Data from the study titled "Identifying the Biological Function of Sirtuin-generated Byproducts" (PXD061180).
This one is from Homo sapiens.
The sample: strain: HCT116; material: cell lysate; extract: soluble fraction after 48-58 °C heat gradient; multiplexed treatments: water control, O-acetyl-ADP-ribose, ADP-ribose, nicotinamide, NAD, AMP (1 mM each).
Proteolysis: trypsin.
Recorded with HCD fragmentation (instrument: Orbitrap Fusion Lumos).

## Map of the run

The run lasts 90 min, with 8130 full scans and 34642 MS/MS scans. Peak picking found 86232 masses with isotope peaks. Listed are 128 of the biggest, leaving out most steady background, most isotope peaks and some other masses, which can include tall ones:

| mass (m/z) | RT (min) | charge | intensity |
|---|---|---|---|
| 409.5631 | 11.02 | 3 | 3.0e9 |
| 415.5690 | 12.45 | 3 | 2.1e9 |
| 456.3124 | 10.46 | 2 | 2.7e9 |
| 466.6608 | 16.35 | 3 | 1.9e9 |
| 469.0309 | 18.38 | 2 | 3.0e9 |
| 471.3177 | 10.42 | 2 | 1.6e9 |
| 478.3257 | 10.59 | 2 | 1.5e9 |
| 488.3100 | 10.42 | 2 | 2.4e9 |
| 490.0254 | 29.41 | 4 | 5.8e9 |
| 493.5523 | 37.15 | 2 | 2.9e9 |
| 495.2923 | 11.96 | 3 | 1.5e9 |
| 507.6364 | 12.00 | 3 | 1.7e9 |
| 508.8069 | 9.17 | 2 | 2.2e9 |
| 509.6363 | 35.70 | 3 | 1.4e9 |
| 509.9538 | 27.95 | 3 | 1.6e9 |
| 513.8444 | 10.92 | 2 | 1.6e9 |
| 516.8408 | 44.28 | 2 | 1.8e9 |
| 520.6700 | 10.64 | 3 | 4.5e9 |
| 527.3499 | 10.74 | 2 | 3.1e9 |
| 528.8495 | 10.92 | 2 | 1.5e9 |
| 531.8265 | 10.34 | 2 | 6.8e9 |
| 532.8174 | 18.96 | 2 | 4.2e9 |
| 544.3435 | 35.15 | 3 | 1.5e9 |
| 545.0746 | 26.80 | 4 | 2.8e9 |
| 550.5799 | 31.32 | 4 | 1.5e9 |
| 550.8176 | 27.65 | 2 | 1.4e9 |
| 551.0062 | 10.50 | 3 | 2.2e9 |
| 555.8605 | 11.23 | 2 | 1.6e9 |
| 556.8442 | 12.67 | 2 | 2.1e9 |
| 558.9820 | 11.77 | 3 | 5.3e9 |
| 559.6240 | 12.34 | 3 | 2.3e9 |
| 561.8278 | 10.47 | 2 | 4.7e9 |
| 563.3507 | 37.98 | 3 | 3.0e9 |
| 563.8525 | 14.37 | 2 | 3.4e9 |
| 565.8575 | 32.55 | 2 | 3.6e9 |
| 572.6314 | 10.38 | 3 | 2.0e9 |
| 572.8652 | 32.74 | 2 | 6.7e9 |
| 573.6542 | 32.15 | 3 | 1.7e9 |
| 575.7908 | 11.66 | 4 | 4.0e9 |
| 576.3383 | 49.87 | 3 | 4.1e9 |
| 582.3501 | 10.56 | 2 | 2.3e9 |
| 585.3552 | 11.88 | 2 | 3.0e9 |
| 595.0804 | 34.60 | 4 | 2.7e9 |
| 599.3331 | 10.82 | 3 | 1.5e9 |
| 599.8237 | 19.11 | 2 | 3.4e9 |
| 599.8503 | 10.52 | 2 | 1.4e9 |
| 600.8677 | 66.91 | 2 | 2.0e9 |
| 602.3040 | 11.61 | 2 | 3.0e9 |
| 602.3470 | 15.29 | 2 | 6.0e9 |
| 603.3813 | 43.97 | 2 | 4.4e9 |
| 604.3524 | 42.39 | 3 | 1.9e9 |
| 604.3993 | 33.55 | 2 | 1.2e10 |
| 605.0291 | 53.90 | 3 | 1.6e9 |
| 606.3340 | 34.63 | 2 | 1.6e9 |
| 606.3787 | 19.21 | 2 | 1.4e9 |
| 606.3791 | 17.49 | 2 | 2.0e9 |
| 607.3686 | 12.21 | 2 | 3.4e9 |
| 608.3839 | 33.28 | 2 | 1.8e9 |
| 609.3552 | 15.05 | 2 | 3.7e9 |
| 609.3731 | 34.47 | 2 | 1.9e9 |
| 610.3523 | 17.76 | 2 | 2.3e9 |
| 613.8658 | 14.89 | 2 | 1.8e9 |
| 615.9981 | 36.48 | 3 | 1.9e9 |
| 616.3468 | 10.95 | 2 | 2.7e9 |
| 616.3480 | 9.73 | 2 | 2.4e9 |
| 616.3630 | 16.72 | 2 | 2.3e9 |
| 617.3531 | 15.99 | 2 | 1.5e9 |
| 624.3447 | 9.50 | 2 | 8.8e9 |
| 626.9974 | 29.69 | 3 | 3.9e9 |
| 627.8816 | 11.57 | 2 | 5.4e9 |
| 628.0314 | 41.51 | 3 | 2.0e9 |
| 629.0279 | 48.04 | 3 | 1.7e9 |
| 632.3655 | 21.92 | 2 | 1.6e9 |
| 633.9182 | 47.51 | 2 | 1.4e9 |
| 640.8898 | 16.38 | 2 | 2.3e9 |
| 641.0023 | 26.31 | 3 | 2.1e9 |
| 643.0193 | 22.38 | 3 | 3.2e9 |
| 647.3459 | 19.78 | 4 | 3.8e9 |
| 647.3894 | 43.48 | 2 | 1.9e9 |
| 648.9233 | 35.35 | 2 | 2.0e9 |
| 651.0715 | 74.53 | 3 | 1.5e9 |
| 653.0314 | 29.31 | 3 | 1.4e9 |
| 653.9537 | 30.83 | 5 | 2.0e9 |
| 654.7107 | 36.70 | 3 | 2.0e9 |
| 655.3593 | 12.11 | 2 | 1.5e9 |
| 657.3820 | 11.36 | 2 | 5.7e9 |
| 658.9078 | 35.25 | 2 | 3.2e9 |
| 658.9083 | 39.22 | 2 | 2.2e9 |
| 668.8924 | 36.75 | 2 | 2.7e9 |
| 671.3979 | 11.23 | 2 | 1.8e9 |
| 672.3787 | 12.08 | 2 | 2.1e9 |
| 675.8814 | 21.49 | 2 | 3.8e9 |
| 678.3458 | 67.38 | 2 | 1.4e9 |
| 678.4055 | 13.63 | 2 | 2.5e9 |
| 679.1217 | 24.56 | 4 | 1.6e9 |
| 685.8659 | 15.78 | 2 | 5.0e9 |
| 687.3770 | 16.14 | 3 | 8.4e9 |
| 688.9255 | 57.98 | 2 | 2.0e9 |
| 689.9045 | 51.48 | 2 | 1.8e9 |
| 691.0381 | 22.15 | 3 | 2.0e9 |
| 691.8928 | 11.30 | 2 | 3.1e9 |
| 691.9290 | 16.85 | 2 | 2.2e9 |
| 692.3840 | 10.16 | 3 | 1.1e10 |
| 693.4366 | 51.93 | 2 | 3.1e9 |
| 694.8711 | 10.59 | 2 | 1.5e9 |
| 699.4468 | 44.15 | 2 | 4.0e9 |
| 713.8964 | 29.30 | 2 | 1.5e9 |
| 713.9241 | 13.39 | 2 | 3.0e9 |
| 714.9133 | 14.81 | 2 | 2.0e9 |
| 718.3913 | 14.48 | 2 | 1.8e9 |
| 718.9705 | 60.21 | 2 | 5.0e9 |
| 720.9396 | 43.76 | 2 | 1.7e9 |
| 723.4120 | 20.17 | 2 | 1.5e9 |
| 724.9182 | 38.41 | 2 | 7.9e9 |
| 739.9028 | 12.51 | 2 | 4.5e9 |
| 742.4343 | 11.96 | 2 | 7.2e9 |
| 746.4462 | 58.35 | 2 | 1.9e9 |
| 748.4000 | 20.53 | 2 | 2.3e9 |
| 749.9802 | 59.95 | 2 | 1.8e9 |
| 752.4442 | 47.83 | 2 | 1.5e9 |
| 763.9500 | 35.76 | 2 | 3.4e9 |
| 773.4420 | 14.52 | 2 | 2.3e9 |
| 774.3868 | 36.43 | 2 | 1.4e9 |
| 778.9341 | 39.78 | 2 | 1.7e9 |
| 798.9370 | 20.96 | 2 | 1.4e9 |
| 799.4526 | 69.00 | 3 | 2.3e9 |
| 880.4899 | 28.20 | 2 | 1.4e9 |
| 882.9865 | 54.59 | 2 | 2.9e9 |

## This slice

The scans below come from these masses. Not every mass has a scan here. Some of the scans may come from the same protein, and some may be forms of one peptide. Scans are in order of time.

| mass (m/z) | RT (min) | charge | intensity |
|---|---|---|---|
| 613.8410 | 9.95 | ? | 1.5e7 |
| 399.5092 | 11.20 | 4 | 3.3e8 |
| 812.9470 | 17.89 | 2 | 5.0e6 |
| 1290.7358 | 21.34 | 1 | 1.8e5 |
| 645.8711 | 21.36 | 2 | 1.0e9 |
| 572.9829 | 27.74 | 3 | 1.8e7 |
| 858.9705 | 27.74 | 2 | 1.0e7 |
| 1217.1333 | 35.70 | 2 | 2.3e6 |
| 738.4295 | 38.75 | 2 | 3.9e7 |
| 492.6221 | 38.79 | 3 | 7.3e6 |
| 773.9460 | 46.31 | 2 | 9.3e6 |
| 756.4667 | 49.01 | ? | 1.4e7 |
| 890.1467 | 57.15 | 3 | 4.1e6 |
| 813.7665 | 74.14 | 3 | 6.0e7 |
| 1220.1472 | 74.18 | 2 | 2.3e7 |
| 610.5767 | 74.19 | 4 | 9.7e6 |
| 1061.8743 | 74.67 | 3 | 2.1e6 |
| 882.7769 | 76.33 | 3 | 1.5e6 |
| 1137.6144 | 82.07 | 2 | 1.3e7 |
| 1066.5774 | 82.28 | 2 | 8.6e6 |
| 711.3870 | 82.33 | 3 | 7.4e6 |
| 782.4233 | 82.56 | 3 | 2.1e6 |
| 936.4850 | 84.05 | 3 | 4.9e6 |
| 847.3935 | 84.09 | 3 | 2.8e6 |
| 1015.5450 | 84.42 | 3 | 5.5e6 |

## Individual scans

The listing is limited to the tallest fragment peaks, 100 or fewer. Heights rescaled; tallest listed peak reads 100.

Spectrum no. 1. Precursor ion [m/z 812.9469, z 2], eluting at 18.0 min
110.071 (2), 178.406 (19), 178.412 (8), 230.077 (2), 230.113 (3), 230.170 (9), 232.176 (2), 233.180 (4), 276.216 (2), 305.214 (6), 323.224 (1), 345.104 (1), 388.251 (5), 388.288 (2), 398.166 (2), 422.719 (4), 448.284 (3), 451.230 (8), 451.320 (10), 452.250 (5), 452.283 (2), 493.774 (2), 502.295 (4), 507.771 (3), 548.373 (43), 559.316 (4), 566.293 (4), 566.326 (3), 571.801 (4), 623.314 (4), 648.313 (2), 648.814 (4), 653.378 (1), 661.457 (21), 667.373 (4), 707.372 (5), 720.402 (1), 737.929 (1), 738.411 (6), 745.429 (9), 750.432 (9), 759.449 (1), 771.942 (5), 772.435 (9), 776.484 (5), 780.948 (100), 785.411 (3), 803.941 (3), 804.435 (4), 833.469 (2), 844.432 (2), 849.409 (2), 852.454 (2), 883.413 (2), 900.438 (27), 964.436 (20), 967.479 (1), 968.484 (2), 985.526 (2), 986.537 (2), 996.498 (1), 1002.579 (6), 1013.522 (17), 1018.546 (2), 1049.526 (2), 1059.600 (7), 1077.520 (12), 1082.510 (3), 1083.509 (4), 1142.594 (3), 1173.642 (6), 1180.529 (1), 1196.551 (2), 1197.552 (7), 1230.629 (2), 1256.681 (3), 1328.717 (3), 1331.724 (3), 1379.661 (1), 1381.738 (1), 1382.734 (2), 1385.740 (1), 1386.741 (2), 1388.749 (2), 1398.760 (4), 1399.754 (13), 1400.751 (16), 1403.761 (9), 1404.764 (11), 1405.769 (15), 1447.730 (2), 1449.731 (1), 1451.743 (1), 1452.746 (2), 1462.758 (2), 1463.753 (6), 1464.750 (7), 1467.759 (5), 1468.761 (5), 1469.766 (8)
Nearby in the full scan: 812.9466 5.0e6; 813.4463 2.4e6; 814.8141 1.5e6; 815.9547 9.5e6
Sequence: [TMTpro]-M[Oxidation]NGPEDLPK[TMTpro]
Probability: 99%
Protein: Thioredoxin reductase 1, cytoplasmic (TXNRD1, Q16881)
Peak identities: y1 451.32 | y2 548.37 | y3 661.46 | y4 776.48 | y6 1002.58 | y7 1059.60 | y8 1173.64 | b1 452.25 | b2 566.29 | b3 623.31 | b5 849.41 | b6 964.44 | b7 1077.52 | b2-CH4SO 502.30 | b3-CH4SO 559.32 | b5-CH4SO 785.41 | b6-CH4SO 900.44 | b7-CH4SO 1013.52 | a7 1049.53 | p-CH4SO++ 780.95 | p-H2O++ 803.94 | p-NH3++ 804.44 | internal-NGPE 398.17 | whole tag 305.21

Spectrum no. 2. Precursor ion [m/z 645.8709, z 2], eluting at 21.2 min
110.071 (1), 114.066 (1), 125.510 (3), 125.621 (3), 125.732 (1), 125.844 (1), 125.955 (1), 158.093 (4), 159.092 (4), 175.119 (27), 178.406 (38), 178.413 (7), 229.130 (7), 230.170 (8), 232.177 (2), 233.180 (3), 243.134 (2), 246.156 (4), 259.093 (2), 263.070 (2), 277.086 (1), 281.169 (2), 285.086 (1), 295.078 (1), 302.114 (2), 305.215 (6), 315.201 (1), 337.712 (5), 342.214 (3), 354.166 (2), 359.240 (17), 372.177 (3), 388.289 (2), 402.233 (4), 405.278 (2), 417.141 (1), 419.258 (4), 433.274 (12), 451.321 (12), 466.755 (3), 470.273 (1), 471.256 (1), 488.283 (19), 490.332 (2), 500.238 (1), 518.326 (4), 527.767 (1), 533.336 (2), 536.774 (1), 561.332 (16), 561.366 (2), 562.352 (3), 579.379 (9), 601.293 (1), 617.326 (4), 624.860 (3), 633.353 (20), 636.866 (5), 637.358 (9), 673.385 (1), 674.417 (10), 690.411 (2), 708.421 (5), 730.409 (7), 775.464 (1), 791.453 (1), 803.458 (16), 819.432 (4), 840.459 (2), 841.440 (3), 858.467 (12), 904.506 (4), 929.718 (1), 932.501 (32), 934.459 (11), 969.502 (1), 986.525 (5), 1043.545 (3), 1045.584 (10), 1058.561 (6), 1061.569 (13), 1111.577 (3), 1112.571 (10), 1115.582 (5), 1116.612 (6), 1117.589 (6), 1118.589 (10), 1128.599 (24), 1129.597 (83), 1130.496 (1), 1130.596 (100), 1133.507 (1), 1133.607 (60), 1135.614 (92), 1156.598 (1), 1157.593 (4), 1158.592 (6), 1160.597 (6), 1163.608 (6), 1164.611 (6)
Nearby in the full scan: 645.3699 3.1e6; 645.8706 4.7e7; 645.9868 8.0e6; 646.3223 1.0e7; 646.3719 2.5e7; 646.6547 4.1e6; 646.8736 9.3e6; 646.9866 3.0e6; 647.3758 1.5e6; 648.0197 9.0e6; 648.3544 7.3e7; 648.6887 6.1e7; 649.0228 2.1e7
Sequence: [TMTpro]-QQLEELAR
Probability: 99%
Protein: Glutathione synthetase (GSS, P48637)
Peak identities: y1 175.12 | y2 246.16 | y3 359.24 | y4 488.28 | y5 617.33 | y6 730.41 | y7 858.47 | b1 433.27 | b2 561.33 | b3 674.42 | b4 803.46 | b5 932.50 | b6 1045.58 | b7 1116.61 | y1-NH3 158.09 | y2-NH3 229.13 | y3-NH3 342.21 | y4-H2O 470.27 | y4-NH3 471.26 | y7-H2O 840.46 | y7-NH3 841.44 | a1 405.28 | a2 533.34 | a4 775.46 | a5 904.51 | p-H2O++ 636.87 | p-NH3++ 637.36 | internal-LEE-H2O 354.17 | internal-LEE 372.18 | internal-QLEE 500.24 | whole tag 305.22

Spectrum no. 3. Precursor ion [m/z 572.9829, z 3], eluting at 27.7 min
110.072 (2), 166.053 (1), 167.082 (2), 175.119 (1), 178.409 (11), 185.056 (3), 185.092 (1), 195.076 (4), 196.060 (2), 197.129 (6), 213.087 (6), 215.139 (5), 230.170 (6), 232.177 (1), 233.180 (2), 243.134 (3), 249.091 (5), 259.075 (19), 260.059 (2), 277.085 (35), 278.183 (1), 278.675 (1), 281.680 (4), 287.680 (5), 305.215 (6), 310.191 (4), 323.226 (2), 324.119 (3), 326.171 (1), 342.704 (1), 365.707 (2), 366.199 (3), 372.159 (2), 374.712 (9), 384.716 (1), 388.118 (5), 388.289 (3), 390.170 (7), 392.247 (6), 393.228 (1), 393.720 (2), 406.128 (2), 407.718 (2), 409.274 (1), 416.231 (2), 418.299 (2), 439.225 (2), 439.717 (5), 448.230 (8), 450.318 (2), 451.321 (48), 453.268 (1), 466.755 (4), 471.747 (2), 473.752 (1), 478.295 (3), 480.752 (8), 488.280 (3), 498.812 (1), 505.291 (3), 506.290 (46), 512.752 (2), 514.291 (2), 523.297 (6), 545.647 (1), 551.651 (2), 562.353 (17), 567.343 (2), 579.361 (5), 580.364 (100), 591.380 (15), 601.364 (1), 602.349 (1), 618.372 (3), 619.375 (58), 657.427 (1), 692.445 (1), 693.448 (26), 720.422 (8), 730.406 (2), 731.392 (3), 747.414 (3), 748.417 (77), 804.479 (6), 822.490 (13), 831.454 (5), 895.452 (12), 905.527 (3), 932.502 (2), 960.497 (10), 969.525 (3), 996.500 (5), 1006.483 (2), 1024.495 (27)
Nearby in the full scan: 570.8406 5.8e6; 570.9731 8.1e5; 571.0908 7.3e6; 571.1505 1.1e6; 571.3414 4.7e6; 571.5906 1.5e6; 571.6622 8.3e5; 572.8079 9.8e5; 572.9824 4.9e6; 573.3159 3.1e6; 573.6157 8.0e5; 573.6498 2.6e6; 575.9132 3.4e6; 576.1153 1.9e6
Sequence: [TMTpro]-SNLEM[Oxidation]EIEK[TMTpro]
Probability: 99%
Protein: CD2-associated protein (CD2AP, Q9Y5K6)
Peak identities: y1 451.32 | y2 580.36 | y3 693.45 | y4 822.49 | y5 969.53 | b1 392.25 | b2 506.29 | b3 619.38 | b4 748.42 | b5 895.45 | b6 1024.50 | y2-H2O 562.35 | y2-H2O++ 281.68 | y4-H2O 804.48 | y5-CH4SO 905.53 | b2-H2O 488.28 | b3-H2O 601.36 | b3-NH3 602.35 | b4-H2O 730.41 | b4-NH3 731.39 | b5-CH4SO 831.45 | b6-CH4SO 960.50 | b6-H2O 1006.48 | a2 478.30 | a3 591.38 | a4 720.42 | a6 996.50 | p-CH4SO+++ 551.65 | internal-LE-CO 215.14 | internal-LE 243.13 | internal-EM[Oxidation]-CO 249.09 | internal-EM[Oxidation]-H2O 259.08 | internal-EM[Oxidation] 277.09 | internal-LEM[Oxidation]-H2O 372.16 | internal-EM[Oxidation]E-H2O 388.12 | internal-LEM[Oxidation] 390.17 | internal-EM[Oxidation]E 406.13 | whole tag 305.22

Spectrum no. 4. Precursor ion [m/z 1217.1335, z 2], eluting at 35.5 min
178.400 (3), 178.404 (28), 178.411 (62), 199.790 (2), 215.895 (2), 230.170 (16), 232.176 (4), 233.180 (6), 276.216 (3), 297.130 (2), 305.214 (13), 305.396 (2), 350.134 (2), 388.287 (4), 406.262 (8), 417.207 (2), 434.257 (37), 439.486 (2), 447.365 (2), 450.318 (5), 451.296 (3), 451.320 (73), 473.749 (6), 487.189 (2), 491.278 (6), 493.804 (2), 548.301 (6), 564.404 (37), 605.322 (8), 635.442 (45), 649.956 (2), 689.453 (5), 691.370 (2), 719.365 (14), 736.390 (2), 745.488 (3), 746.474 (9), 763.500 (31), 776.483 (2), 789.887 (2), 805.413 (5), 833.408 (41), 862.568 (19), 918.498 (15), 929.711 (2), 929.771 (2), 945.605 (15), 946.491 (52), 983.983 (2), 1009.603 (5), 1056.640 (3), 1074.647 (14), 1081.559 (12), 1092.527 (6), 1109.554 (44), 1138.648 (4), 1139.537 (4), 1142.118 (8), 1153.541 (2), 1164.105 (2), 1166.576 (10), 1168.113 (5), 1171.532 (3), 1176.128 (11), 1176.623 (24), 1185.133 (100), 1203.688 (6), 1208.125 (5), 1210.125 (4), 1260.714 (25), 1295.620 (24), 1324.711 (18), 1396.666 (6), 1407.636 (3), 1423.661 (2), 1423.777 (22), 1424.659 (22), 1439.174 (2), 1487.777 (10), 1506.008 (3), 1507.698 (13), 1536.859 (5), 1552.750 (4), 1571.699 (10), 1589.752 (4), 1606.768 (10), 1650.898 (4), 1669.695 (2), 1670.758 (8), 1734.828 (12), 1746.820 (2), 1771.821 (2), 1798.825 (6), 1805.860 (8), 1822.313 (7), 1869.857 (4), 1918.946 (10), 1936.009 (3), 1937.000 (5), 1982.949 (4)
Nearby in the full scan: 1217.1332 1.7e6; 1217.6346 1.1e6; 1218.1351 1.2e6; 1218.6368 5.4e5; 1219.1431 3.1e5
Sequence: [TMTpro]-EGGGNNLYGEEM[Oxidation]VQALK[TMTpro]
Probability: 99%
Protein: Glutathione synthetase (GSS, P48637)
Peak identities: y1 451.32 | y2 564.40 | y3 635.44 | y4 763.50 | y5 862.57 | y6 1009.60 | y7 1138.65 | y9 1324.71 | y10 1487.78 | b1 434.26 | b2 491.28 | b3 548.30 | b4 605.32 | b5 719.37 | b6 833.41 | b7 946.49 | b8 1109.55 | b9 1166.58 | b10 1295.62 | b11 1424.66 | b12 1571.70 | b13 1670.76 | b14 1798.83 | b15 1869.86 | b16 1982.95 | y4-H2O 745.49 | y4-NH3 746.47 | y6-CH4SO 945.61 | y7-CH4SO 1074.65 | y8-CH4SO 1203.69 | y9-CH4SO 1260.71 | y10-CH4SO 1423.78 | y11-CH4SO 1536.86 | y12-CH4SO 1650.90 | y16-CH4SO 1936.01 | b8-NH3 1092.53 | b11-NH3 1407.64 | b12-CH4SO 1507.70 | b13-CH4SO 1606.77 | b14-CH4SO 1734.83 | b15-CH4SO 1805.86 | b16-CH4SO 1918.95 | a1 406.26 | a5 691.37 | a6 805.41 | a7 918.50 | a8 1081.56 | a11 1396.67 | p-CH4SO++ 1185.13 | p-H2O++ 1208.13 | internal-YGE 350.13 | whole tag 305.21 | y16-CH4SO isotope 1937.00

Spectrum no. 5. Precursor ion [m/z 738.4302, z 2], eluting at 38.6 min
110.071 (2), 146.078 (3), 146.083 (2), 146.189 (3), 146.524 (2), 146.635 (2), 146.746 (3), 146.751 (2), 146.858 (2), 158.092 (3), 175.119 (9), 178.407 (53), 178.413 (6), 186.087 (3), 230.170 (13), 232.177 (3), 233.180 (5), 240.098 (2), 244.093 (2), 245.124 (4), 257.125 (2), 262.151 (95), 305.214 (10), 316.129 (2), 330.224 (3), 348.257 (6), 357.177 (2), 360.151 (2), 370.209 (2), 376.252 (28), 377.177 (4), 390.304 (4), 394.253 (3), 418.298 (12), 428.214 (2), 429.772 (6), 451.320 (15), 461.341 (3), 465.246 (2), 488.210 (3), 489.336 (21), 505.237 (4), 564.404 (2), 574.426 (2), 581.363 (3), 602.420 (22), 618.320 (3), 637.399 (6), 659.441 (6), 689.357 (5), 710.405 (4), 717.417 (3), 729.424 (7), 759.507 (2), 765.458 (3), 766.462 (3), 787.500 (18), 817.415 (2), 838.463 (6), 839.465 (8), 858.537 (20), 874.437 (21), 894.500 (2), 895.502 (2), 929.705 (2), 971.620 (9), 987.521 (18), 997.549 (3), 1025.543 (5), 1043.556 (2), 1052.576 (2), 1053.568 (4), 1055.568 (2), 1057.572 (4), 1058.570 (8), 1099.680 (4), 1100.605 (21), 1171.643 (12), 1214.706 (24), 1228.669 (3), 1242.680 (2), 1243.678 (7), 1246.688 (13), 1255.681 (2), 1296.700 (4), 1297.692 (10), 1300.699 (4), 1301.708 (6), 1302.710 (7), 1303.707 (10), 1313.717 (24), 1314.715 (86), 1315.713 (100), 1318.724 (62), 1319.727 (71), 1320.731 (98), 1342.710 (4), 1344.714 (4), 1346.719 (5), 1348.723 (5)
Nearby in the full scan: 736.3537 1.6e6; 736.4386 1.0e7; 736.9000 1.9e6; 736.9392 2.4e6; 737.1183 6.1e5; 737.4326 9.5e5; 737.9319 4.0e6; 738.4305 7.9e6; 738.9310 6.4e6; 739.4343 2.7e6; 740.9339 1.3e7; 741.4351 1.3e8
Sequence: [TMTpro]-ALLGQALQDSR
Probability: 99%
Protein: Thioredoxin reductase 1, cytoplasmic (TXNRD1, Q16881)
Peak identities: y1 175.12 | y2 262.15 | y3 377.18 | y4 505.24 | y5 618.32 | y6 689.36 | y7 817.42 | y8 874.44 | y9 987.52 | y10 1100.61 | b1 376.25 | b2 489.34 | b3 602.42 | b4 659.44 | b5 787.50 | b6 858.54 | b7 971.62 | b8 1099.68 | b9 1214.71 | y1-NH3 158.09 | y2-NH3 245.12 | y3-NH3 360.15 | y4-NH3 488.21 | a1 348.26 | a2 461.34 | a3 574.43 | a5 759.51 | p-H2O++ 729.42 | internal-GQA 257.13 | internal-LQD 357.18 | internal-LGQA 370.21 | internal-ALQD 428.21 | whole tag 305.21

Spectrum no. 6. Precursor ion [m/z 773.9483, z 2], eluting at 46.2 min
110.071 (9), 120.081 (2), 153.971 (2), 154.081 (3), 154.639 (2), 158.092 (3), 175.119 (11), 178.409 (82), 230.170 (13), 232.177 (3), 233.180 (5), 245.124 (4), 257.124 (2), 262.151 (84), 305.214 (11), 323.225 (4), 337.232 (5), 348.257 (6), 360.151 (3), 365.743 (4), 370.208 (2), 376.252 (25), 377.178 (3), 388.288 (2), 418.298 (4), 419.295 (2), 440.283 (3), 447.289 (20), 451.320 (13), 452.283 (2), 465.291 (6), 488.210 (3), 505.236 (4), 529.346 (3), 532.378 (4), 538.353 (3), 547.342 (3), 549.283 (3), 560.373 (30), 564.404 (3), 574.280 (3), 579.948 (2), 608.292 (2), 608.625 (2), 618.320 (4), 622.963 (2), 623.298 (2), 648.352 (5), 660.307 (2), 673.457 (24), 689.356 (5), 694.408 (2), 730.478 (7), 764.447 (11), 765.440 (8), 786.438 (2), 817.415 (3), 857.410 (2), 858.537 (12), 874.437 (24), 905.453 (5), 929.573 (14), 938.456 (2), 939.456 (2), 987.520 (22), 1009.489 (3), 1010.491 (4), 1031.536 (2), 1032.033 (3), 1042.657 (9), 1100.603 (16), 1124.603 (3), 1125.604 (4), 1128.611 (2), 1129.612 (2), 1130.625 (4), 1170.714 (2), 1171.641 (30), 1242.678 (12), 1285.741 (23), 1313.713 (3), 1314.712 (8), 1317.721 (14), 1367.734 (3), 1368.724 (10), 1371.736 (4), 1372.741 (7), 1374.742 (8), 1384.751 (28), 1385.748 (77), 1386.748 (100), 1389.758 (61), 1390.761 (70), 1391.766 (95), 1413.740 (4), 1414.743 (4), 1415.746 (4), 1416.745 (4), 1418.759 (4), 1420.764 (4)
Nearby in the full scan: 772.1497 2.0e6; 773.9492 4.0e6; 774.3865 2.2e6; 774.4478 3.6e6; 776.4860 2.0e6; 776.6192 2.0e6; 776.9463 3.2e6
Compared with scan 5, the neutral mass is about 71.04 Da heavier. Recurring here: that scan's y3, y4, y5, y6, y7, y8, y9 and y10. Shifted by that mass: scan 5's b2 to 560.37 (b3 here), b3 to 673.46 (b4 here), b4 to 730.48 (b5 here), b5 to 858.54 (b6 here), b6 to 929.57 (b7 here).
Sequence: [TMTpro]-AALLGQALQDSR
Probability: 99%
Protein: Thioredoxin reductase 1, cytoplasmic (TXNRD1, Q16881)
Peak identities: y1 175.12 | y2 262.15 | y3 377.18 | y4 505.24 | y5 618.32 | y6 689.36 | y7 817.42 | y8 874.44 | y9 987.52 | y10 1100.60 | y11 1171.64 | b1 376.25 | b2 447.29 | b3 560.37 | b4 673.46 | b5 730.48 | b6 858.54 | b7 929.57 | b8 1042.66 | b9 1170.71 | b10 1285.74 | y1-NH3 158.09 | y2-NH3 245.12 | y3-NH3 360.15 | y4-NH3 488.21 | y8-NH3 857.41 | a1 348.26 | a2 419.30 | a3 532.38 | p-NH3++ 765.44 | internal-GQA 257.12 | internal-LGQA 370.21 | whole tag 305.21

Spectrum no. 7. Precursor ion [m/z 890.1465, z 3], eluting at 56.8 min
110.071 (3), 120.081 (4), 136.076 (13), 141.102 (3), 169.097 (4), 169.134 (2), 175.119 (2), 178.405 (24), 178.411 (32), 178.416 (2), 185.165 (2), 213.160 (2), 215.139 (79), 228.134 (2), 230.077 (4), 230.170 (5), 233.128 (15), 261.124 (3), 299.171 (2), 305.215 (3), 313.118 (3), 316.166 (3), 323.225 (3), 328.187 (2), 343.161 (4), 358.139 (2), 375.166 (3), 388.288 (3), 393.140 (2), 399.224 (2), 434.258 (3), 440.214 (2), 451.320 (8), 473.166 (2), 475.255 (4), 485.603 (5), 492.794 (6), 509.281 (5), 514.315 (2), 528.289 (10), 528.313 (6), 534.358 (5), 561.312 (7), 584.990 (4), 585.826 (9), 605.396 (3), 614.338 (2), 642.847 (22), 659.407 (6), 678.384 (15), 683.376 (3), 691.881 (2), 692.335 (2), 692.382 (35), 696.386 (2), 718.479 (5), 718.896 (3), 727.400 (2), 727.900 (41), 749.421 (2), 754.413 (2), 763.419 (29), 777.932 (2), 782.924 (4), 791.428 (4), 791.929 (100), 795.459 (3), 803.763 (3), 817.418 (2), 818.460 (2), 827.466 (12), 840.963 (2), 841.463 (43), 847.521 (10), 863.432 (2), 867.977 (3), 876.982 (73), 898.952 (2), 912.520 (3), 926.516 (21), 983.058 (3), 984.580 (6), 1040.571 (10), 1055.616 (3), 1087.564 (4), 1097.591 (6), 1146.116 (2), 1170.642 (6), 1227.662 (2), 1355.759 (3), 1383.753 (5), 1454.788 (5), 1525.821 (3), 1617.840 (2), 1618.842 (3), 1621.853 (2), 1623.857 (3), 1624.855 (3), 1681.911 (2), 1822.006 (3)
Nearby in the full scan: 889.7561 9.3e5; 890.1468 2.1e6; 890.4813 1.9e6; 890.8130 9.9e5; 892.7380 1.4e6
Sequence: TK[TMTpro]AIEHADGGVAAGVAVLDNPYPV
Probability: 99%
Protein: Glutathione synthetase (GSS, P48637)
Peak identities: y2 215.14 | y4 475.26 | b2 534.36 | b3 605.40 | b4 718.48 | b5 847.52 | b6 984.58 | b6++ 492.79 | b7 1055.62 | b7++ 528.31 | b8 1170.64 | b8++ 585.83 | b9 1227.66 | b9++ 614.34 | b10++ 642.85 | b11 1383.75 | b11++ 692.38 | b12 1454.79 | b12++ 727.90 | b13 1525.82 | b13++ 763.42 | b14++ 791.93 | b15 1681.91 | b15++ 841.46 | b16++ 876.98 | b17++ 926.52 | b18++ 983.06 | b19++ 1040.57 | b20++ 1097.59 | b21++ 1146.12 | b11-H2O++ 683.38 | b12-H2O++ 718.90 | b13-H2O++ 754.41 | b14-H2O++ 782.92 | b16-H2O++ 867.98 | a11 1355.76 | internal-VL-CO 185.17 | internal-VL 213.16 | internal-GVA 228.13 | internal-DN 230.08 | internal-PY-CO 233.13 | internal-PY 261.12 | internal-GVAA 299.17 | internal-VLD 328.19 | internal-LDN 343.16 | internal-NPY 375.17 | internal-AVLD 399.22 | internal-LDNP 440.21 | immonium H 110.07 | immonium Y 136.08 | whole tag 305.22

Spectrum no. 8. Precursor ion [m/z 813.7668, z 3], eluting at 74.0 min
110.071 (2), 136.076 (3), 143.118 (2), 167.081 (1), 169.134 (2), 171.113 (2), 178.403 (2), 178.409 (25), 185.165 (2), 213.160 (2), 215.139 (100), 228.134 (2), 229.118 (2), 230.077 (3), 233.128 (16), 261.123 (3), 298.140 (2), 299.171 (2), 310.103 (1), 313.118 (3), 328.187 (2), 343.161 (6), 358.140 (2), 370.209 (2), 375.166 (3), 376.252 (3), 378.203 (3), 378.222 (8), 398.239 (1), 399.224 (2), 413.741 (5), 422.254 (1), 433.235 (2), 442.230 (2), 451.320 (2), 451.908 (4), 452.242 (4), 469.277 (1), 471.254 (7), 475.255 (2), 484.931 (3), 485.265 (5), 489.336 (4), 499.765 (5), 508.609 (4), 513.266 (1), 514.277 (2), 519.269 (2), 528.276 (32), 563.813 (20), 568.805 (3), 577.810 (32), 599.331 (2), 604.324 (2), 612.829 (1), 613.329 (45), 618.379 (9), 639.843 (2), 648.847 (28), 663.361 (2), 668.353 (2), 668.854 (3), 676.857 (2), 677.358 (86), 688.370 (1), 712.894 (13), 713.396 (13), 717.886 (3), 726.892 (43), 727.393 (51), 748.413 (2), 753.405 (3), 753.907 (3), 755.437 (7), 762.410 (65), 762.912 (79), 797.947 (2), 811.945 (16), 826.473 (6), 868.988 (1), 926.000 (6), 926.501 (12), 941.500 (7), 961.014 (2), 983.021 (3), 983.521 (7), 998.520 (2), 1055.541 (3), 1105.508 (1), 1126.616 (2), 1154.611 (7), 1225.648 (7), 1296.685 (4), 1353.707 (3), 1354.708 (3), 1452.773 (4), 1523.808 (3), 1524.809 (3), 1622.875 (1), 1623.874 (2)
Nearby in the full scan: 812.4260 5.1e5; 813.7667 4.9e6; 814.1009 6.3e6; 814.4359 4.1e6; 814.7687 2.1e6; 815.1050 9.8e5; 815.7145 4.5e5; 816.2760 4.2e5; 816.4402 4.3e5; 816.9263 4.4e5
Relative to scan 7, the neutral mass is about 229.14 Da lighter. The peaks in common include that scan's y2 and y4. Shifted by that mass, divided by the ion's charge: that scan's b3 to 376.25 (b1 here), b4 to 489.34 (b2 here), b5 to 618.38 (b3 here), b6 to 755.44 (b4 here), b6++ to 378.22 (b4++ here).
Sequence: [TMTpro]-AIEHADGGVAAGVAVLDNPYPV
Probability: 99%
Protein: Glutathione synthetase (GSS, P48637)
Peak identities: y2 215.14 | y3 378.20 | y4 475.26 | b1 376.25 | b2 489.34 | b3 618.38 | b4 755.44 | b4++ 378.22 | b5 826.47 | b5++ 413.74 | b6 941.50 | b6++ 471.25 | b7 998.52 | b7++ 499.77 | b8 1055.54 | b8++ 528.28 | b9 1154.61 | b9++ 577.81 | b10 1225.65 | b10++ 613.33 | b11 1296.69 | b11++ 648.85 | b12 1353.71 | b12++ 677.36 | b13 1452.77 | b13++ 726.89 | b14 1523.81 | b14++ 762.41 | b15 1622.88 | b15++ 811.95 | b17++ 926.00 | b18++ 983.02 | b8-H2O++ 519.27 | b9-H2O++ 568.81 | b10-H2O++ 604.32 | b11-H2O++ 639.84 | b12-H2O++ 668.35 | b13-H2O++ 717.89 | b14-H2O++ 753.41 | a9 1126.62 | internal-VA-CO 143.12 | internal-VA 171.11 | internal-VL-CO 185.17 | internal-VL 213.16 | internal-GVA 228.13 | internal-LD 229.12 | internal-DN 230.08 | internal-PY-CO 233.13 | internal-PY 261.12 | internal-GVAA 299.17 | internal-VLD 328.19 | internal-LDN 343.16 | internal-NPY 375.17 | internal-AVLD 399.22 | internal-VLDN 442.23 | immonium H 110.07 | immonium Y 136.08 | b12-H2O++ isotope 668.85 | b13++ isotope 727.39 | b14-H2O++ isotope 753.91 | b14++ isotope 762.91 | b17++ isotope 926.50 | b12 isotope 1354.71 | b14 isotope 1524.81 | b15 isotope 1623.87

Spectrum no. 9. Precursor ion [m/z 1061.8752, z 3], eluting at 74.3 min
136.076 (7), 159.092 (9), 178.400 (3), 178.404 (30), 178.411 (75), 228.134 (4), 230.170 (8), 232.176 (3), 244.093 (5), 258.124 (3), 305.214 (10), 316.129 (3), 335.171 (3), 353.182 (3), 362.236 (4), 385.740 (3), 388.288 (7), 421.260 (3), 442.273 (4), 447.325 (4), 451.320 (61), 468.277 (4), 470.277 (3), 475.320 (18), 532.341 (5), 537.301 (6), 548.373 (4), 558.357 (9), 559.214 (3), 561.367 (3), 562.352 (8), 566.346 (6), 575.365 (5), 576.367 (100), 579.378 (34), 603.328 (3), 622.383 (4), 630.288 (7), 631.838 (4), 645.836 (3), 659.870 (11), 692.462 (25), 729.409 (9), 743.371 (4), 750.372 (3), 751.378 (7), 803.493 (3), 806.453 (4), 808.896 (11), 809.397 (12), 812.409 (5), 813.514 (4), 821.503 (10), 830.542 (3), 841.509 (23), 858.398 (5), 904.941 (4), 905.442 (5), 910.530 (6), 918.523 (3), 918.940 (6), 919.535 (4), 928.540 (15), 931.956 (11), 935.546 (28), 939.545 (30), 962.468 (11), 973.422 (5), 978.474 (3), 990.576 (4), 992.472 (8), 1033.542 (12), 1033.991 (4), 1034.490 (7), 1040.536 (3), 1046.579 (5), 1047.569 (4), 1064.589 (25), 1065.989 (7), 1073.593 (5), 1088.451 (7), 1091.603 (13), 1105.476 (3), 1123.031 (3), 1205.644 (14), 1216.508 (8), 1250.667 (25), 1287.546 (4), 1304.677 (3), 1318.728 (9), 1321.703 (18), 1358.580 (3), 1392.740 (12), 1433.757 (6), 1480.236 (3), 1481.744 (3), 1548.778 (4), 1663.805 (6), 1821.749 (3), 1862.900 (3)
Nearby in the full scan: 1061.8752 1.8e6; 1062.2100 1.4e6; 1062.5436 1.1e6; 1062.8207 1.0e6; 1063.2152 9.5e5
Sequence: [TMTpro]-GLTPPASYNLDDDQAAWENELQK[TMTpro]
Probability: 99%
Protein: ELKS/Rab6-interacting/CAST family member 1 (ERC1, Q8IUD2)
Peak identities: y1 451.32 | y2 579.38 | y3 692.46 | y4 821.50 | y5 935.55 | y5++ 468.28 | y6 1064.59 | y7 1250.67 | y8 1321.70 | y9 1392.74 | b1 362.24 | b2 475.32 | b3 576.37 | b6 841.51 | b7 928.54 | b8 1091.60 | b9 1205.64 | b10 1318.73 | b11 1433.76 | b12 1548.78 | b13 1663.81 | b15 1862.90 | y2-H2O 561.37 | y2-NH3 562.35 | y4-H2O 803.49 | y5-NH3 918.52 | y6-H2O 1046.58 | y6-NH3 1047.57 | y8-NH3 1304.68 | b3-H2O 558.36 | b7-H2O 910.53 | b8-H2O 1073.59 | a2 447.33 | a3 548.37 | a6 813.51 | internal-NL 228.13 | internal-DQ 244.09 | internal-AW 258.12 | internal-WE 316.13 | internal-PPAS 353.18 | internal-WENE 559.21 | internal-PPASYN 630.29 | immonium Y 136.08 | immonium W 159.09 | whole tag 305.21

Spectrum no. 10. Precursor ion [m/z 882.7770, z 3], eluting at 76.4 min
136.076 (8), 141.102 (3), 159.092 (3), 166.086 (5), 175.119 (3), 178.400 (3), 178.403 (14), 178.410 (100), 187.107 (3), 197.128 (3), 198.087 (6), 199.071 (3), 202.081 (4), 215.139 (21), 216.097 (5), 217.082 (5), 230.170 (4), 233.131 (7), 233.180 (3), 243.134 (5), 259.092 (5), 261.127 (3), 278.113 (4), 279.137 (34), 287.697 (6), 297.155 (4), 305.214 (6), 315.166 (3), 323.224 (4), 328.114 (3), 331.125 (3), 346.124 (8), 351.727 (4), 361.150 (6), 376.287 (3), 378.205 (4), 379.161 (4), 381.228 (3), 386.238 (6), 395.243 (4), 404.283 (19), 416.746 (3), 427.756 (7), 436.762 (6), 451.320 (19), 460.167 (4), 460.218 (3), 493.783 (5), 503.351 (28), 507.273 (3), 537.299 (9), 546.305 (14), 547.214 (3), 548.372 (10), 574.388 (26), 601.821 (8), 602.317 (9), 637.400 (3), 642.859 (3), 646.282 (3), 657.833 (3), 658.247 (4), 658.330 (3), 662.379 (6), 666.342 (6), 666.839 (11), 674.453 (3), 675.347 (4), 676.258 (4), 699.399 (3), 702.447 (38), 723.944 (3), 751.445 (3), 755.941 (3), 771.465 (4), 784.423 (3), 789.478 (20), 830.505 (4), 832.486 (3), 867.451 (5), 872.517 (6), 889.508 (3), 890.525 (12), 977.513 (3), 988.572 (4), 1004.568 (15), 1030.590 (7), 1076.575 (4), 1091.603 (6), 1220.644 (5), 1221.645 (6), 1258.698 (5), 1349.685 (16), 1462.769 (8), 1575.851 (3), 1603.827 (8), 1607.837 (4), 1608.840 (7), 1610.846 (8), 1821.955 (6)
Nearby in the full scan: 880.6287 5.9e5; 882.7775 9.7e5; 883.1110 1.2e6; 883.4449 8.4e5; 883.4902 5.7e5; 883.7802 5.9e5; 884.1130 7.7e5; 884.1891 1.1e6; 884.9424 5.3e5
Sequence: [TMTpro]-VVAQSTNSEEIIEGEYNTVM[Oxidation]L
Probability: 99%
Protein: Thioredoxin reductase 1, cytoplasmic (TXNRD1, Q16881)
Peak identities: y2 279.14 | y3 378.21 | b1 404.28 | b2 503.35 | b3 574.39 | b4 702.45 | b5 789.48 | b6 890.53 | b7 1004.57 | b8 1091.60 | b9 1220.64 | b10 1349.69 | b11 1462.77 | b12 1575.85 | y2-CH4SO 215.14 | y2-H2O 261.13 | b5-H2O 771.47 | b6-H2O 872.52 | a1 376.29 | a4 674.45 | internal-NTV-H2O 297.16 | internal-NTV 315.17 | internal-SEE-H2O 328.11 | internal-NSE 331.13 | internal-SEE 346.12 | internal-YNT-H2O 361.15 | internal-YNT 379.16 | internal-NSEE 460.17 | immonium Y 136.08 | whole tag 305.21 | b9 isotope 1221.65

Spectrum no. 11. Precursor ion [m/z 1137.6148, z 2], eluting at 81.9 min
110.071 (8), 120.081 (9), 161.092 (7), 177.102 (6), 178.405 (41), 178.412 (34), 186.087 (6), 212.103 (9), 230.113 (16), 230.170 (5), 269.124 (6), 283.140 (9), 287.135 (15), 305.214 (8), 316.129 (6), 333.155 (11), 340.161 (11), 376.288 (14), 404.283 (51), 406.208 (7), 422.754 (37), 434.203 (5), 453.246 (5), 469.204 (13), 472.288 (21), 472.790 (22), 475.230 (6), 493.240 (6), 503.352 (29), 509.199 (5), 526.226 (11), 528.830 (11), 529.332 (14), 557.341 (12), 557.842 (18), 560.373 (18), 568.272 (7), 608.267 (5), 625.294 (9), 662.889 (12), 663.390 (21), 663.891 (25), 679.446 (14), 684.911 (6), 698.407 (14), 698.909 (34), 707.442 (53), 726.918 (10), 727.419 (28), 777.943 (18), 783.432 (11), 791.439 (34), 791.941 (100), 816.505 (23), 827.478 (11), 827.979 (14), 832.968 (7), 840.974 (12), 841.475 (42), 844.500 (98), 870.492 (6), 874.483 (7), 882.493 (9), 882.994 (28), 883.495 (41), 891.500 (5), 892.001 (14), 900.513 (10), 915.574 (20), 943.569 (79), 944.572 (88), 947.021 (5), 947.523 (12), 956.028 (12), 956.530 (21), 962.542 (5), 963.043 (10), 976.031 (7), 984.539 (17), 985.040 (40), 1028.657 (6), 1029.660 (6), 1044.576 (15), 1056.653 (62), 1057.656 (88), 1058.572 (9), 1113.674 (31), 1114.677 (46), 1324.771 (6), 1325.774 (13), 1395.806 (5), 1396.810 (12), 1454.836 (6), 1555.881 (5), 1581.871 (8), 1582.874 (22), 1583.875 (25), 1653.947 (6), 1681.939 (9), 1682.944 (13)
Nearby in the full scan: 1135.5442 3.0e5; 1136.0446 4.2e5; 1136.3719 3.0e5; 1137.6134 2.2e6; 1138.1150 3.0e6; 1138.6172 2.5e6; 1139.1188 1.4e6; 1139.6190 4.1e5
Sequence: [TMTpro]-VVGFHVLGPNAGEVTQGFAA
Probability: 99%
Protein: Thioredoxin reductase 1, cytoplasmic (TXNRD1, Q16881)
Peak identities: y2 161.09 | y5 493.24 | b1 404.28 | b2 503.35 | b3 560.37 | b4 707.44 | b5 844.50 | b6 943.57 | b7 1056.65 | b8 1113.67 | b10 1324.77 | b10++ 662.89 | b11 1395.81 | b11++ 698.41 | b12++ 726.92 | b13 1581.87 | b13++ 791.44 | b14++ 840.97 | b15++ 891.50 | b15-H2O++ 882.49 | b16-NH3++ 947.02 | a1 376.29 | a4 679.45 | a5 816.51 | a6 915.57 | a7 1028.66 | internal-GPN 269.12 | internal-PNA 283.14 | internal-TQG 287.14 | internal-QGF 333.16 | internal-GPNA 340.16 | internal-TQGF 434.20 | internal-PNAGE 469.20 | internal-PNAGEV 568.27 | immonium H 110.07 | immonium F 120.08 | whole tag 305.21 | b6 isotope 944.57 | b16-NH3++ isotope 947.52 | a7 isotope 1029.66

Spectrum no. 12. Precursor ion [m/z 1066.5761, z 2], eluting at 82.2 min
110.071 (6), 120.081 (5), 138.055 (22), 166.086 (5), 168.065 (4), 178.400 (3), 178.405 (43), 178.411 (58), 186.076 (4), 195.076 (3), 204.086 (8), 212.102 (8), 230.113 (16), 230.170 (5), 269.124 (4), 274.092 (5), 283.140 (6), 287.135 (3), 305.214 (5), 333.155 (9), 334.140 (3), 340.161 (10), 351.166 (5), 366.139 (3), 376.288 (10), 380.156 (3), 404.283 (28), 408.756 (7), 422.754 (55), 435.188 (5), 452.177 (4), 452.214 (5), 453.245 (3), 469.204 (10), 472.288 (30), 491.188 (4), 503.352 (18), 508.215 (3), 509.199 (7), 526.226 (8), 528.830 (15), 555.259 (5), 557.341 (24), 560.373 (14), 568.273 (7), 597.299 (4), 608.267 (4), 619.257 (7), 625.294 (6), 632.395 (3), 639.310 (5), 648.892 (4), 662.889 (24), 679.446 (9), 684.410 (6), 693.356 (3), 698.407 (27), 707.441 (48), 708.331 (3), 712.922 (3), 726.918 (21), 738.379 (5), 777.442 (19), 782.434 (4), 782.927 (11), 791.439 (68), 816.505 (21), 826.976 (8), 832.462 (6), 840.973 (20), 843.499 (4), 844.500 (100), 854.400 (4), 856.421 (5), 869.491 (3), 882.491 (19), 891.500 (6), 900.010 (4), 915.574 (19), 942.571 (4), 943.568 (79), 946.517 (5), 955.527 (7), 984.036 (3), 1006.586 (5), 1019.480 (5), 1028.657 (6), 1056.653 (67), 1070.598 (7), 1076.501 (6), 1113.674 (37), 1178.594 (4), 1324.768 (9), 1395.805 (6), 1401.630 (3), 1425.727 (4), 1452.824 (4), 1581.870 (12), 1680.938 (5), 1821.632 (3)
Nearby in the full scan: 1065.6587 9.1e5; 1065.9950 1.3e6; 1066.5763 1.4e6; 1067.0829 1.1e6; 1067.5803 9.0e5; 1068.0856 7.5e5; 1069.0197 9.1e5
Against scan 11, this peptide measures about 142.08 Da lighter. The peaks in common include scan 11's b10++, b11, b11++, b12++, b13, b13++, b14++ and b15++. Moved by the same mass: scan 11's y5 to 351.17 (y3 here).
Sequence: [TMTpro]-VVGFHVLGPNAGEVTQGF
Probability: 99%
Protein: Thioredoxin reductase 1, cytoplasmic (TXNRD1, Q16881)
Peak identities: y1 166.09 | y3 351.17 | y4 452.21 | y10 1019.48 | y11 1076.50 | b1 404.28 | b2 503.35 | b3 560.37 | b4 707.44 | b5 844.50 | b6 943.57 | b7 1056.65 | b8 1113.67 | b10 1324.77 | b10++ 662.89 | b11 1395.81 | b11++ 698.41 | b12 1452.82 | b12++ 726.92 | b13 1581.87 | b13++ 791.44 | b14 1680.94 | b14++ 840.97 | b15++ 891.50 | b16++ 955.53 | b17++ 984.04 | y3-H2O 333.16 | y3-NH3 334.14 | y4-NH3 435.19 | y17-NH3++ 856.42 | b13-H2O++ 782.43 | b13-NH3++ 782.93 | b14-NH3++ 832.46 | b15-H2O++ 882.49 | b16-H2O++ 946.52 | a1 376.29 | a4 679.45 | a5 816.51 | a6 915.57 | a7 1028.66 | internal-PN 212.10 | internal-TQ 230.11 | internal-GPN 269.12 | internal-PNA 283.14 | internal-TQG 287.14 | internal-GPNA 340.16 | internal-PNAGE 469.20 | internal-PNAGEV 568.27 | immonium H 110.07 | immonium F 120.08 | whole tag 305.21

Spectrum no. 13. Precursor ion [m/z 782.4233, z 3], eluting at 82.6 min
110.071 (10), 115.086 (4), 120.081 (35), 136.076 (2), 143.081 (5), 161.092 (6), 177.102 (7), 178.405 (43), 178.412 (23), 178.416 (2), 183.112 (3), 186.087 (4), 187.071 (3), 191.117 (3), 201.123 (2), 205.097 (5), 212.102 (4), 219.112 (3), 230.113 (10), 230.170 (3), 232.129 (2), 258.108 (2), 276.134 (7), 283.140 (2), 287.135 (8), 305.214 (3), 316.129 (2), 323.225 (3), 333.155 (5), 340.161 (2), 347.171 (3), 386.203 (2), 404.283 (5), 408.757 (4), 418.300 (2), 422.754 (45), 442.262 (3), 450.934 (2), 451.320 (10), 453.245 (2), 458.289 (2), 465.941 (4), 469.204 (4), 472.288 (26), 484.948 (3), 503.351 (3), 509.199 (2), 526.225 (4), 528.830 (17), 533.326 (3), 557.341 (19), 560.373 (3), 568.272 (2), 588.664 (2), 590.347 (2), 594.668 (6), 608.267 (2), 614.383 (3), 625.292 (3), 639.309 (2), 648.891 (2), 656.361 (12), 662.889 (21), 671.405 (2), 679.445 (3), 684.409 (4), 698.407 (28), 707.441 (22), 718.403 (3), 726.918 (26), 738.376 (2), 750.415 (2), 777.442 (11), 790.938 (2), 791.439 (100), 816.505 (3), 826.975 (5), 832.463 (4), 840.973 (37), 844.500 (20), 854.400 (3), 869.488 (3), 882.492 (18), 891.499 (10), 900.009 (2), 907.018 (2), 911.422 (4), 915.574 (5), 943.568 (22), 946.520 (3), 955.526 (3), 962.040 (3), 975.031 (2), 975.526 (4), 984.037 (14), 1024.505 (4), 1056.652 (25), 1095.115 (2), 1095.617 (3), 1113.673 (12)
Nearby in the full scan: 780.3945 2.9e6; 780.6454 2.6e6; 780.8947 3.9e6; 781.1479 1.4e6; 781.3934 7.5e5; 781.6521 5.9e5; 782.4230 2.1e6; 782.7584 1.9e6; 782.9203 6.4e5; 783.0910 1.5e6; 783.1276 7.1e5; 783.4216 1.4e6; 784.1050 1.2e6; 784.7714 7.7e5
Compared with scan 11, this peptide measures about 71.03 Da heavier. The peaks in common include scan 11's b8, b10++, b11++, b12++, b13++, b14++, b15++ and y2.
Sequence: [TMTpro]-VVGFHVLGPNAGEVTQGFAAA
Probability: 99%
Protein: Thioredoxin reductase 1, cytoplasmic (TXNRD1, Q16881)
Peak identities: y2 161.09 | y3 232.13 | b1 404.28 | b2 503.35 | b3 560.37 | b4 707.44 | b5 844.50 | b5++ 422.75 | b6 943.57 | b6++ 472.29 | b7 1056.65 | b7++ 528.83 | b8 1113.67 | b8++ 557.34 | b10++ 662.89 | b11++ 698.41 | b12++ 726.92 | b13++ 791.44 | b14++ 840.97 | b15++ 891.50 | b16++ 955.53 | b17++ 984.04 | y2-H2O 143.08 | b12-NH3++ 718.40 | b14-NH3++ 832.46 | b15-H2O++ 882.49 | b16-H2O++ 946.52 | b17-H2O++ 975.03 | b17-NH3++ 975.53 | a4 679.45 | a5 816.51 | a6 915.57 | internal-GF-CO 177.10 | internal-VT-H2O 183.11 | internal-NA 186.09 | internal-GE 187.07 | internal-FA-CO 191.12 | internal-VT 201.12 | internal-GF 205.10 | internal-PN 212.10 | internal-FA 219.11 | internal-TQ 230.11 | internal-AGE 258.11 | internal-GFA 276.13 | internal-PNA 283.14 | internal-TQG 287.14 | internal-QGF 333.16 | internal-GPNA 340.16 | internal-GFAA 347.17 | internal-VTQG 386.20 | internal-PNAGE 469.20 | internal-PNAGEV 568.27 | immonium H 110.07 | immonium F 120.08 | whole tag 305.21

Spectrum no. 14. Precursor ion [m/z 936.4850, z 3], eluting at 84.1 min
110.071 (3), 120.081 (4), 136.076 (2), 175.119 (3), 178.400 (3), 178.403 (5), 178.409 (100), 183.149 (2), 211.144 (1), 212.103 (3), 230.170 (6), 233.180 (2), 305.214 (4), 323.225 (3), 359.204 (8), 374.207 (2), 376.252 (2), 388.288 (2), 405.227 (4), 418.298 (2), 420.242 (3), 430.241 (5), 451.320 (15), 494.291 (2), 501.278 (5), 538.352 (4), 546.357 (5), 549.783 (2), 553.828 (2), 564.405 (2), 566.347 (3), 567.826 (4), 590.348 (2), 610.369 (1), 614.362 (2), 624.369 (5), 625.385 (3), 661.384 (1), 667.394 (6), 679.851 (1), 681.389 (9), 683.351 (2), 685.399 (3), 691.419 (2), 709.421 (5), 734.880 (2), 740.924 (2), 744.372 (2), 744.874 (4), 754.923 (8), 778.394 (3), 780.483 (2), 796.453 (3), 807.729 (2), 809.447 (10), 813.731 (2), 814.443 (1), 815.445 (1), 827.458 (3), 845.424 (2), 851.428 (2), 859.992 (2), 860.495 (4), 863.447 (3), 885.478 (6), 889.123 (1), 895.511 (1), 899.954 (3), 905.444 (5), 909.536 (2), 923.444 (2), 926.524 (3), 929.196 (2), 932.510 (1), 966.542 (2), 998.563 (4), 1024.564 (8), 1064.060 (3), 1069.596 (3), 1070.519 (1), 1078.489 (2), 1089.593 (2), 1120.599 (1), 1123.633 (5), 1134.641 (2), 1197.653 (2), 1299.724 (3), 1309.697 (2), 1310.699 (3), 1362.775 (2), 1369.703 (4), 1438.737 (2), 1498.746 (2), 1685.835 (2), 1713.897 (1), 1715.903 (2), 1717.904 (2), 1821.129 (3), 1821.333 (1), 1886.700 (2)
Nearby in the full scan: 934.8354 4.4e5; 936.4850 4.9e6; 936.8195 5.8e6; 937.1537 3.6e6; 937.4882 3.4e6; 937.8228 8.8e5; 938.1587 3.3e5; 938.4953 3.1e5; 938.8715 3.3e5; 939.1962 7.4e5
Sequence: [TMTpro]-AGLYSLDVGEEGDQAIAEALAAPSR
Probability: 99%
Protein: Glutathione synthetase (GSS, P48637)
Peak identities: y1 175.12 | y3 359.20 | y4 430.24 | y5 501.28 | y6 614.36 | y7 685.40 | y8 814.44 | y9 885.48 | y10 998.56 | y11 1069.60 | y12 1197.65 | y14 1369.70 | y15 1498.75 | b1 376.25 | b3 546.36 | b4 709.42 | b5 796.45 | b6 909.54 | b7 1024.56 | b8 1123.63 | b10 1309.70 | b11 1438.74 | y7-H2O 667.39 | immonium Y 136.08 | whole tag 305.21 | y8 isotope 815.45 | b10 isotope 1310.70

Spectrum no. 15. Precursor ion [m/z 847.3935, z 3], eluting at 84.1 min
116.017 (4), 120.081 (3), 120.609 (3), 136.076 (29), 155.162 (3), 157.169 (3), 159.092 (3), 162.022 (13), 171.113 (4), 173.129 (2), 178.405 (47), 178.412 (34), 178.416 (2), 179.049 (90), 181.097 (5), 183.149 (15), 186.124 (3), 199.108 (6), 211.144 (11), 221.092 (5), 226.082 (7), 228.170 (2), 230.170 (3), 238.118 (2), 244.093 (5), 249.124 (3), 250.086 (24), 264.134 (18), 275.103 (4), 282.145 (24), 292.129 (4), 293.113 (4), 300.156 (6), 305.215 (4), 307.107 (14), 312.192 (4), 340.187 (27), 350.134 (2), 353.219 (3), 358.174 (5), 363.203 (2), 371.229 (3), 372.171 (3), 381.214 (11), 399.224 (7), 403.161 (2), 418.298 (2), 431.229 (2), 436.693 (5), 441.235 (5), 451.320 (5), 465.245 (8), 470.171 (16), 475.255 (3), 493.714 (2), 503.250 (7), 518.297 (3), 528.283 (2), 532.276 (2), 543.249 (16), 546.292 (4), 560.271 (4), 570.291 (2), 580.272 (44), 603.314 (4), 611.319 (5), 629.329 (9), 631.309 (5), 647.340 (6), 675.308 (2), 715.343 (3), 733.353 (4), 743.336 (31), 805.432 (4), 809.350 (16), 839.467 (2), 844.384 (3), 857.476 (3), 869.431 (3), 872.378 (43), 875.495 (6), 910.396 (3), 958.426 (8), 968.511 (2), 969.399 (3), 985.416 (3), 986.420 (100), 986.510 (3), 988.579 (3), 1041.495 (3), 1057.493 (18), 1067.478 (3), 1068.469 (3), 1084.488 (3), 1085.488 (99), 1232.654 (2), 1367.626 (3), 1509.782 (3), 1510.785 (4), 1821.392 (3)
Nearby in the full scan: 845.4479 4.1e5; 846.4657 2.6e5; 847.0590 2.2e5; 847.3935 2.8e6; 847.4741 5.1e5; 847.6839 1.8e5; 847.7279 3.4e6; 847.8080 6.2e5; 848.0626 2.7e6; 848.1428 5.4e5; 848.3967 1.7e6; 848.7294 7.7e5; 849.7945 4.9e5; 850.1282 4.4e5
Sequence: [TMTpro]-C[Carbamidomethyl]DYENVPTTVFTPLEYGAC[Carbamidomethyl]
Probability: 99%
Protein: Thioredoxin reductase 1, cytoplasmic (TXNRD1, Q16881)
Peak identities: y1 179.05 | y2 250.09 | y3 307.11 | y4 470.17 | y7 809.35 | y8 910.40 | b1 465.25 | b2 580.27 | b3 743.34 | b4 872.38 | b5 986.42 | b6 1085.49 | b5-NH3 969.40 | b6-H2O 1067.48 | b6-NH3 1068.47 | a3 715.34 | a4 844.38 | a5 958.43 | a6 1057.49 | internal-PT-CO 171.11 | internal-PT-H2O 181.10 | internal-PL-CO 183.15 | internal-PT 199.11 | internal-PL 211.14 | internal-YG 221.09 | internal-EN-H2O 226.08 | internal-EN 244.09 | internal-FT 249.12 | internal-YE-H2O 275.10 | internal-PTT-H2O 282.15 | internal-YGA 292.13 | internal-YE 293.11 | internal-PTT 300.16 | internal-TPL 312.19 | internal-PLE 340.19 | internal-EYG 350.13 | internal-VPTT 399.22 | internal-TPLE 441.24 | internal-PLEY 503.25 | internal-PTTVF 546.29 | internal-PLEYG 560.27 | internal-PLEYGA 631.31 | internal-PTTVFT 647.34 | immonium F 120.08 | immonium Y 136.08 | whole tag 305.22

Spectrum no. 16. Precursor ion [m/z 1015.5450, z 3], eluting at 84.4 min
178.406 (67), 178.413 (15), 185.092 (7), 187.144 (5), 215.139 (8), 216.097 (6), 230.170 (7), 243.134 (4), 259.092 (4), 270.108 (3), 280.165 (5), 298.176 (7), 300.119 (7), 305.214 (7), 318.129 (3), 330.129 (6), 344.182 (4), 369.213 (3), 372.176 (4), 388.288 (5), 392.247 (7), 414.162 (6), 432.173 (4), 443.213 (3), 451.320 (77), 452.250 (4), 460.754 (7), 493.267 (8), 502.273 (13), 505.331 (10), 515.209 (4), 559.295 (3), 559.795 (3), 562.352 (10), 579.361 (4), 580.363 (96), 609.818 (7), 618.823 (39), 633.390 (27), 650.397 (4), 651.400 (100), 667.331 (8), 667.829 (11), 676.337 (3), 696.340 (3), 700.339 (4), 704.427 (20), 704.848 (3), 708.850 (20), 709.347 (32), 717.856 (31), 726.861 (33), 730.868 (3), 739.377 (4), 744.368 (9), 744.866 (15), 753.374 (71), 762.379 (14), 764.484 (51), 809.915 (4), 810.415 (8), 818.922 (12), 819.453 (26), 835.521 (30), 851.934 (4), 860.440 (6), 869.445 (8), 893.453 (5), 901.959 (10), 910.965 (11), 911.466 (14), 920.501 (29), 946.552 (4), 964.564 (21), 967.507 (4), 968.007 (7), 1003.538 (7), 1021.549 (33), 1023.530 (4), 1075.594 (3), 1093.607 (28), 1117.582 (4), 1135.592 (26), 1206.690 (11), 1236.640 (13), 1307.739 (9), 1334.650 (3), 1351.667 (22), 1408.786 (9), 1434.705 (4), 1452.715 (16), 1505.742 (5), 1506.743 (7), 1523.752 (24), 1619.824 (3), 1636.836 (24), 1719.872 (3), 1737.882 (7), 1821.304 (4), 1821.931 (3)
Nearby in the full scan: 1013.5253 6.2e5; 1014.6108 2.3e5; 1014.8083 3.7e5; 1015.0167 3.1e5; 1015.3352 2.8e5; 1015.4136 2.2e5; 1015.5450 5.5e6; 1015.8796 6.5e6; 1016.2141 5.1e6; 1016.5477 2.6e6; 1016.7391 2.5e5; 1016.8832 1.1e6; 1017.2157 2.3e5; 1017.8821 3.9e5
Sequence: [TMTpro]-SLQADTTNTDTALTTLEEALAEK[TMTpro]
Probability: 99%
Protein: ELKS/Rab6-interacting/CAST family member 1 (ERC1, Q8IUD2)
Peak identities: y1 451.32 | y2 580.36 | y3 651.40 | y4 764.48 | y5 835.52 | y6 964.56 | y7 1093.61 | y8 1206.69 | y9 1307.74 | y10 1408.79 | b1 392.25 | b2 505.33 | b3 633.39 | b4 704.43 | b5 819.45 | b6 920.50 | b7 1021.55 | b8 1135.59 | b9 1236.64 | b10 1351.67 | b11 1452.72 | b12 1523.75 | b13 1636.84 | b14 1737.88 | y2-H2O 562.35 | y6-H2O 946.55 | y7-H2O 1075.59 | b7-H2O 1003.54 | b8-H2O 1117.58 | b10-NH3 1334.65 | b11-H2O 1434.71 | b12-H2O 1505.74 | b14-H2O 1719.87 | internal-LT-CO 187.14 | internal-LT 215.14 | internal-TN 216.10 | internal-LE 243.13 | internal-EE 259.09 | internal-DTT-H2O 300.12 | internal-DTT 318.13 | internal-EEA 330.13 | internal-TLE 344.18 | internal-LEE 372.18 | internal-DTTN 432.17 | internal-LEEA 443.21 | whole tag 305.21 | b12-H2O isotope 1506.74

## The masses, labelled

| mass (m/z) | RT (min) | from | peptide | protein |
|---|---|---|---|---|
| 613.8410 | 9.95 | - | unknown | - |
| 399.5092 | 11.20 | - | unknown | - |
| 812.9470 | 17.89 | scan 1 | [TMTpro]-M[Oxidation]NGPEDLPK[TMTpro] | TXNRD1 |
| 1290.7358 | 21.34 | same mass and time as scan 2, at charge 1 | [TMTpro]-QQLEELAR | GSS |
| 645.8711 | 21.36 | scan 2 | [TMTpro]-QQLEELAR | GSS |
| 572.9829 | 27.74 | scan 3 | [TMTpro]-SNLEM[Oxidation]EIEK[TMTpro] | CD2AP |
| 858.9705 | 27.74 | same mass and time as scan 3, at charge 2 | [TMTpro]-SNLEM[Oxidation]EIEK[TMTpro] | CD2AP |
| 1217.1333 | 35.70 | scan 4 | [TMTpro]-EGGGNNLYGEEM[Oxidation]VQALK[TMTpro] | GSS |
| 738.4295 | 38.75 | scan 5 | [TMTpro]-ALLGQALQDSR | TXNRD1 |
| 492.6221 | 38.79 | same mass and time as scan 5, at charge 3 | [TMTpro]-ALLGQALQDSR | TXNRD1 |
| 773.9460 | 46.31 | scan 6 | [TMTpro]-AALLGQALQDSR | TXNRD1 |
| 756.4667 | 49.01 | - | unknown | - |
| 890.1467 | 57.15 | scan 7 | TK[TMTpro]AIEHADGGVAAGVAVLDNPYPV | GSS |
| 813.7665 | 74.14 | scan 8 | [TMTpro]-AIEHADGGVAAGVAVLDNPYPV | GSS |
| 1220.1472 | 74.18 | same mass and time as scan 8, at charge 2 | [TMTpro]-AIEHADGGVAAGVAVLDNPYPV | GSS |
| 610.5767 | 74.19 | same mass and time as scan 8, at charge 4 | [TMTpro]-AIEHADGGVAAGVAVLDNPYPV | GSS |
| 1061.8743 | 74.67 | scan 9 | [TMTpro]-GLTPPASYNLDDDQAAWENELQK[TMTpro] | ERC1 |
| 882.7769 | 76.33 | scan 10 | [TMTpro]-VVAQSTNSEEIIEGEYNTVM[Oxidation]L | TXNRD1 |
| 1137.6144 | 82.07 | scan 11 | [TMTpro]-VVGFHVLGPNAGEVTQGFAA | TXNRD1 |
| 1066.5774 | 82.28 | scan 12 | [TMTpro]-VVGFHVLGPNAGEVTQGF | TXNRD1 |
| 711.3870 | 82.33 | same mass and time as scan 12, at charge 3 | [TMTpro]-VVGFHVLGPNAGEVTQGF | TXNRD1 |
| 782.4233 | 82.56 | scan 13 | [TMTpro]-VVGFHVLGPNAGEVTQGFAAA | TXNRD1 |
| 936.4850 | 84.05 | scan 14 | [TMTpro]-AGLYSLDVGEEGDQAIAEALAAPSR | GSS |
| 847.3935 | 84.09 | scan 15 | [TMTpro]-C[Carbamidomethyl]DYENVPTTVFTPLEYGAC[Carbamidomethyl] | TXNRD1 |
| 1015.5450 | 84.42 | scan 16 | [TMTpro]-SLQADTTNTDTALTTLEEALAEK[TMTpro] | ERC1 |

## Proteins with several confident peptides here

- Scans 1, 5, 6, 10, 11, 12, 13 and 15: 8 peptides of Thioredoxin reductase 1, cytoplasmic (TXNRD1, Q16881). These scans cover residues 151-159, 223-234, 419-439, 515-533 and 585-605 of its 649 residues.
- Scans 2, 4, 7, 8 and 14: 5 peptides of Glutathione synthetase (GSS, P48637). These scans cover residues 13-20, 336-360, 368-384 and 451-474 of its 474 residues.
- Scans 9 and 16: 2 peptides of ELKS/Rab6-interacting/CAST family member 1 (ERC1, Q8IUD2). These scans cover residues 603-625 and 1044-1066 of its 1116 residues.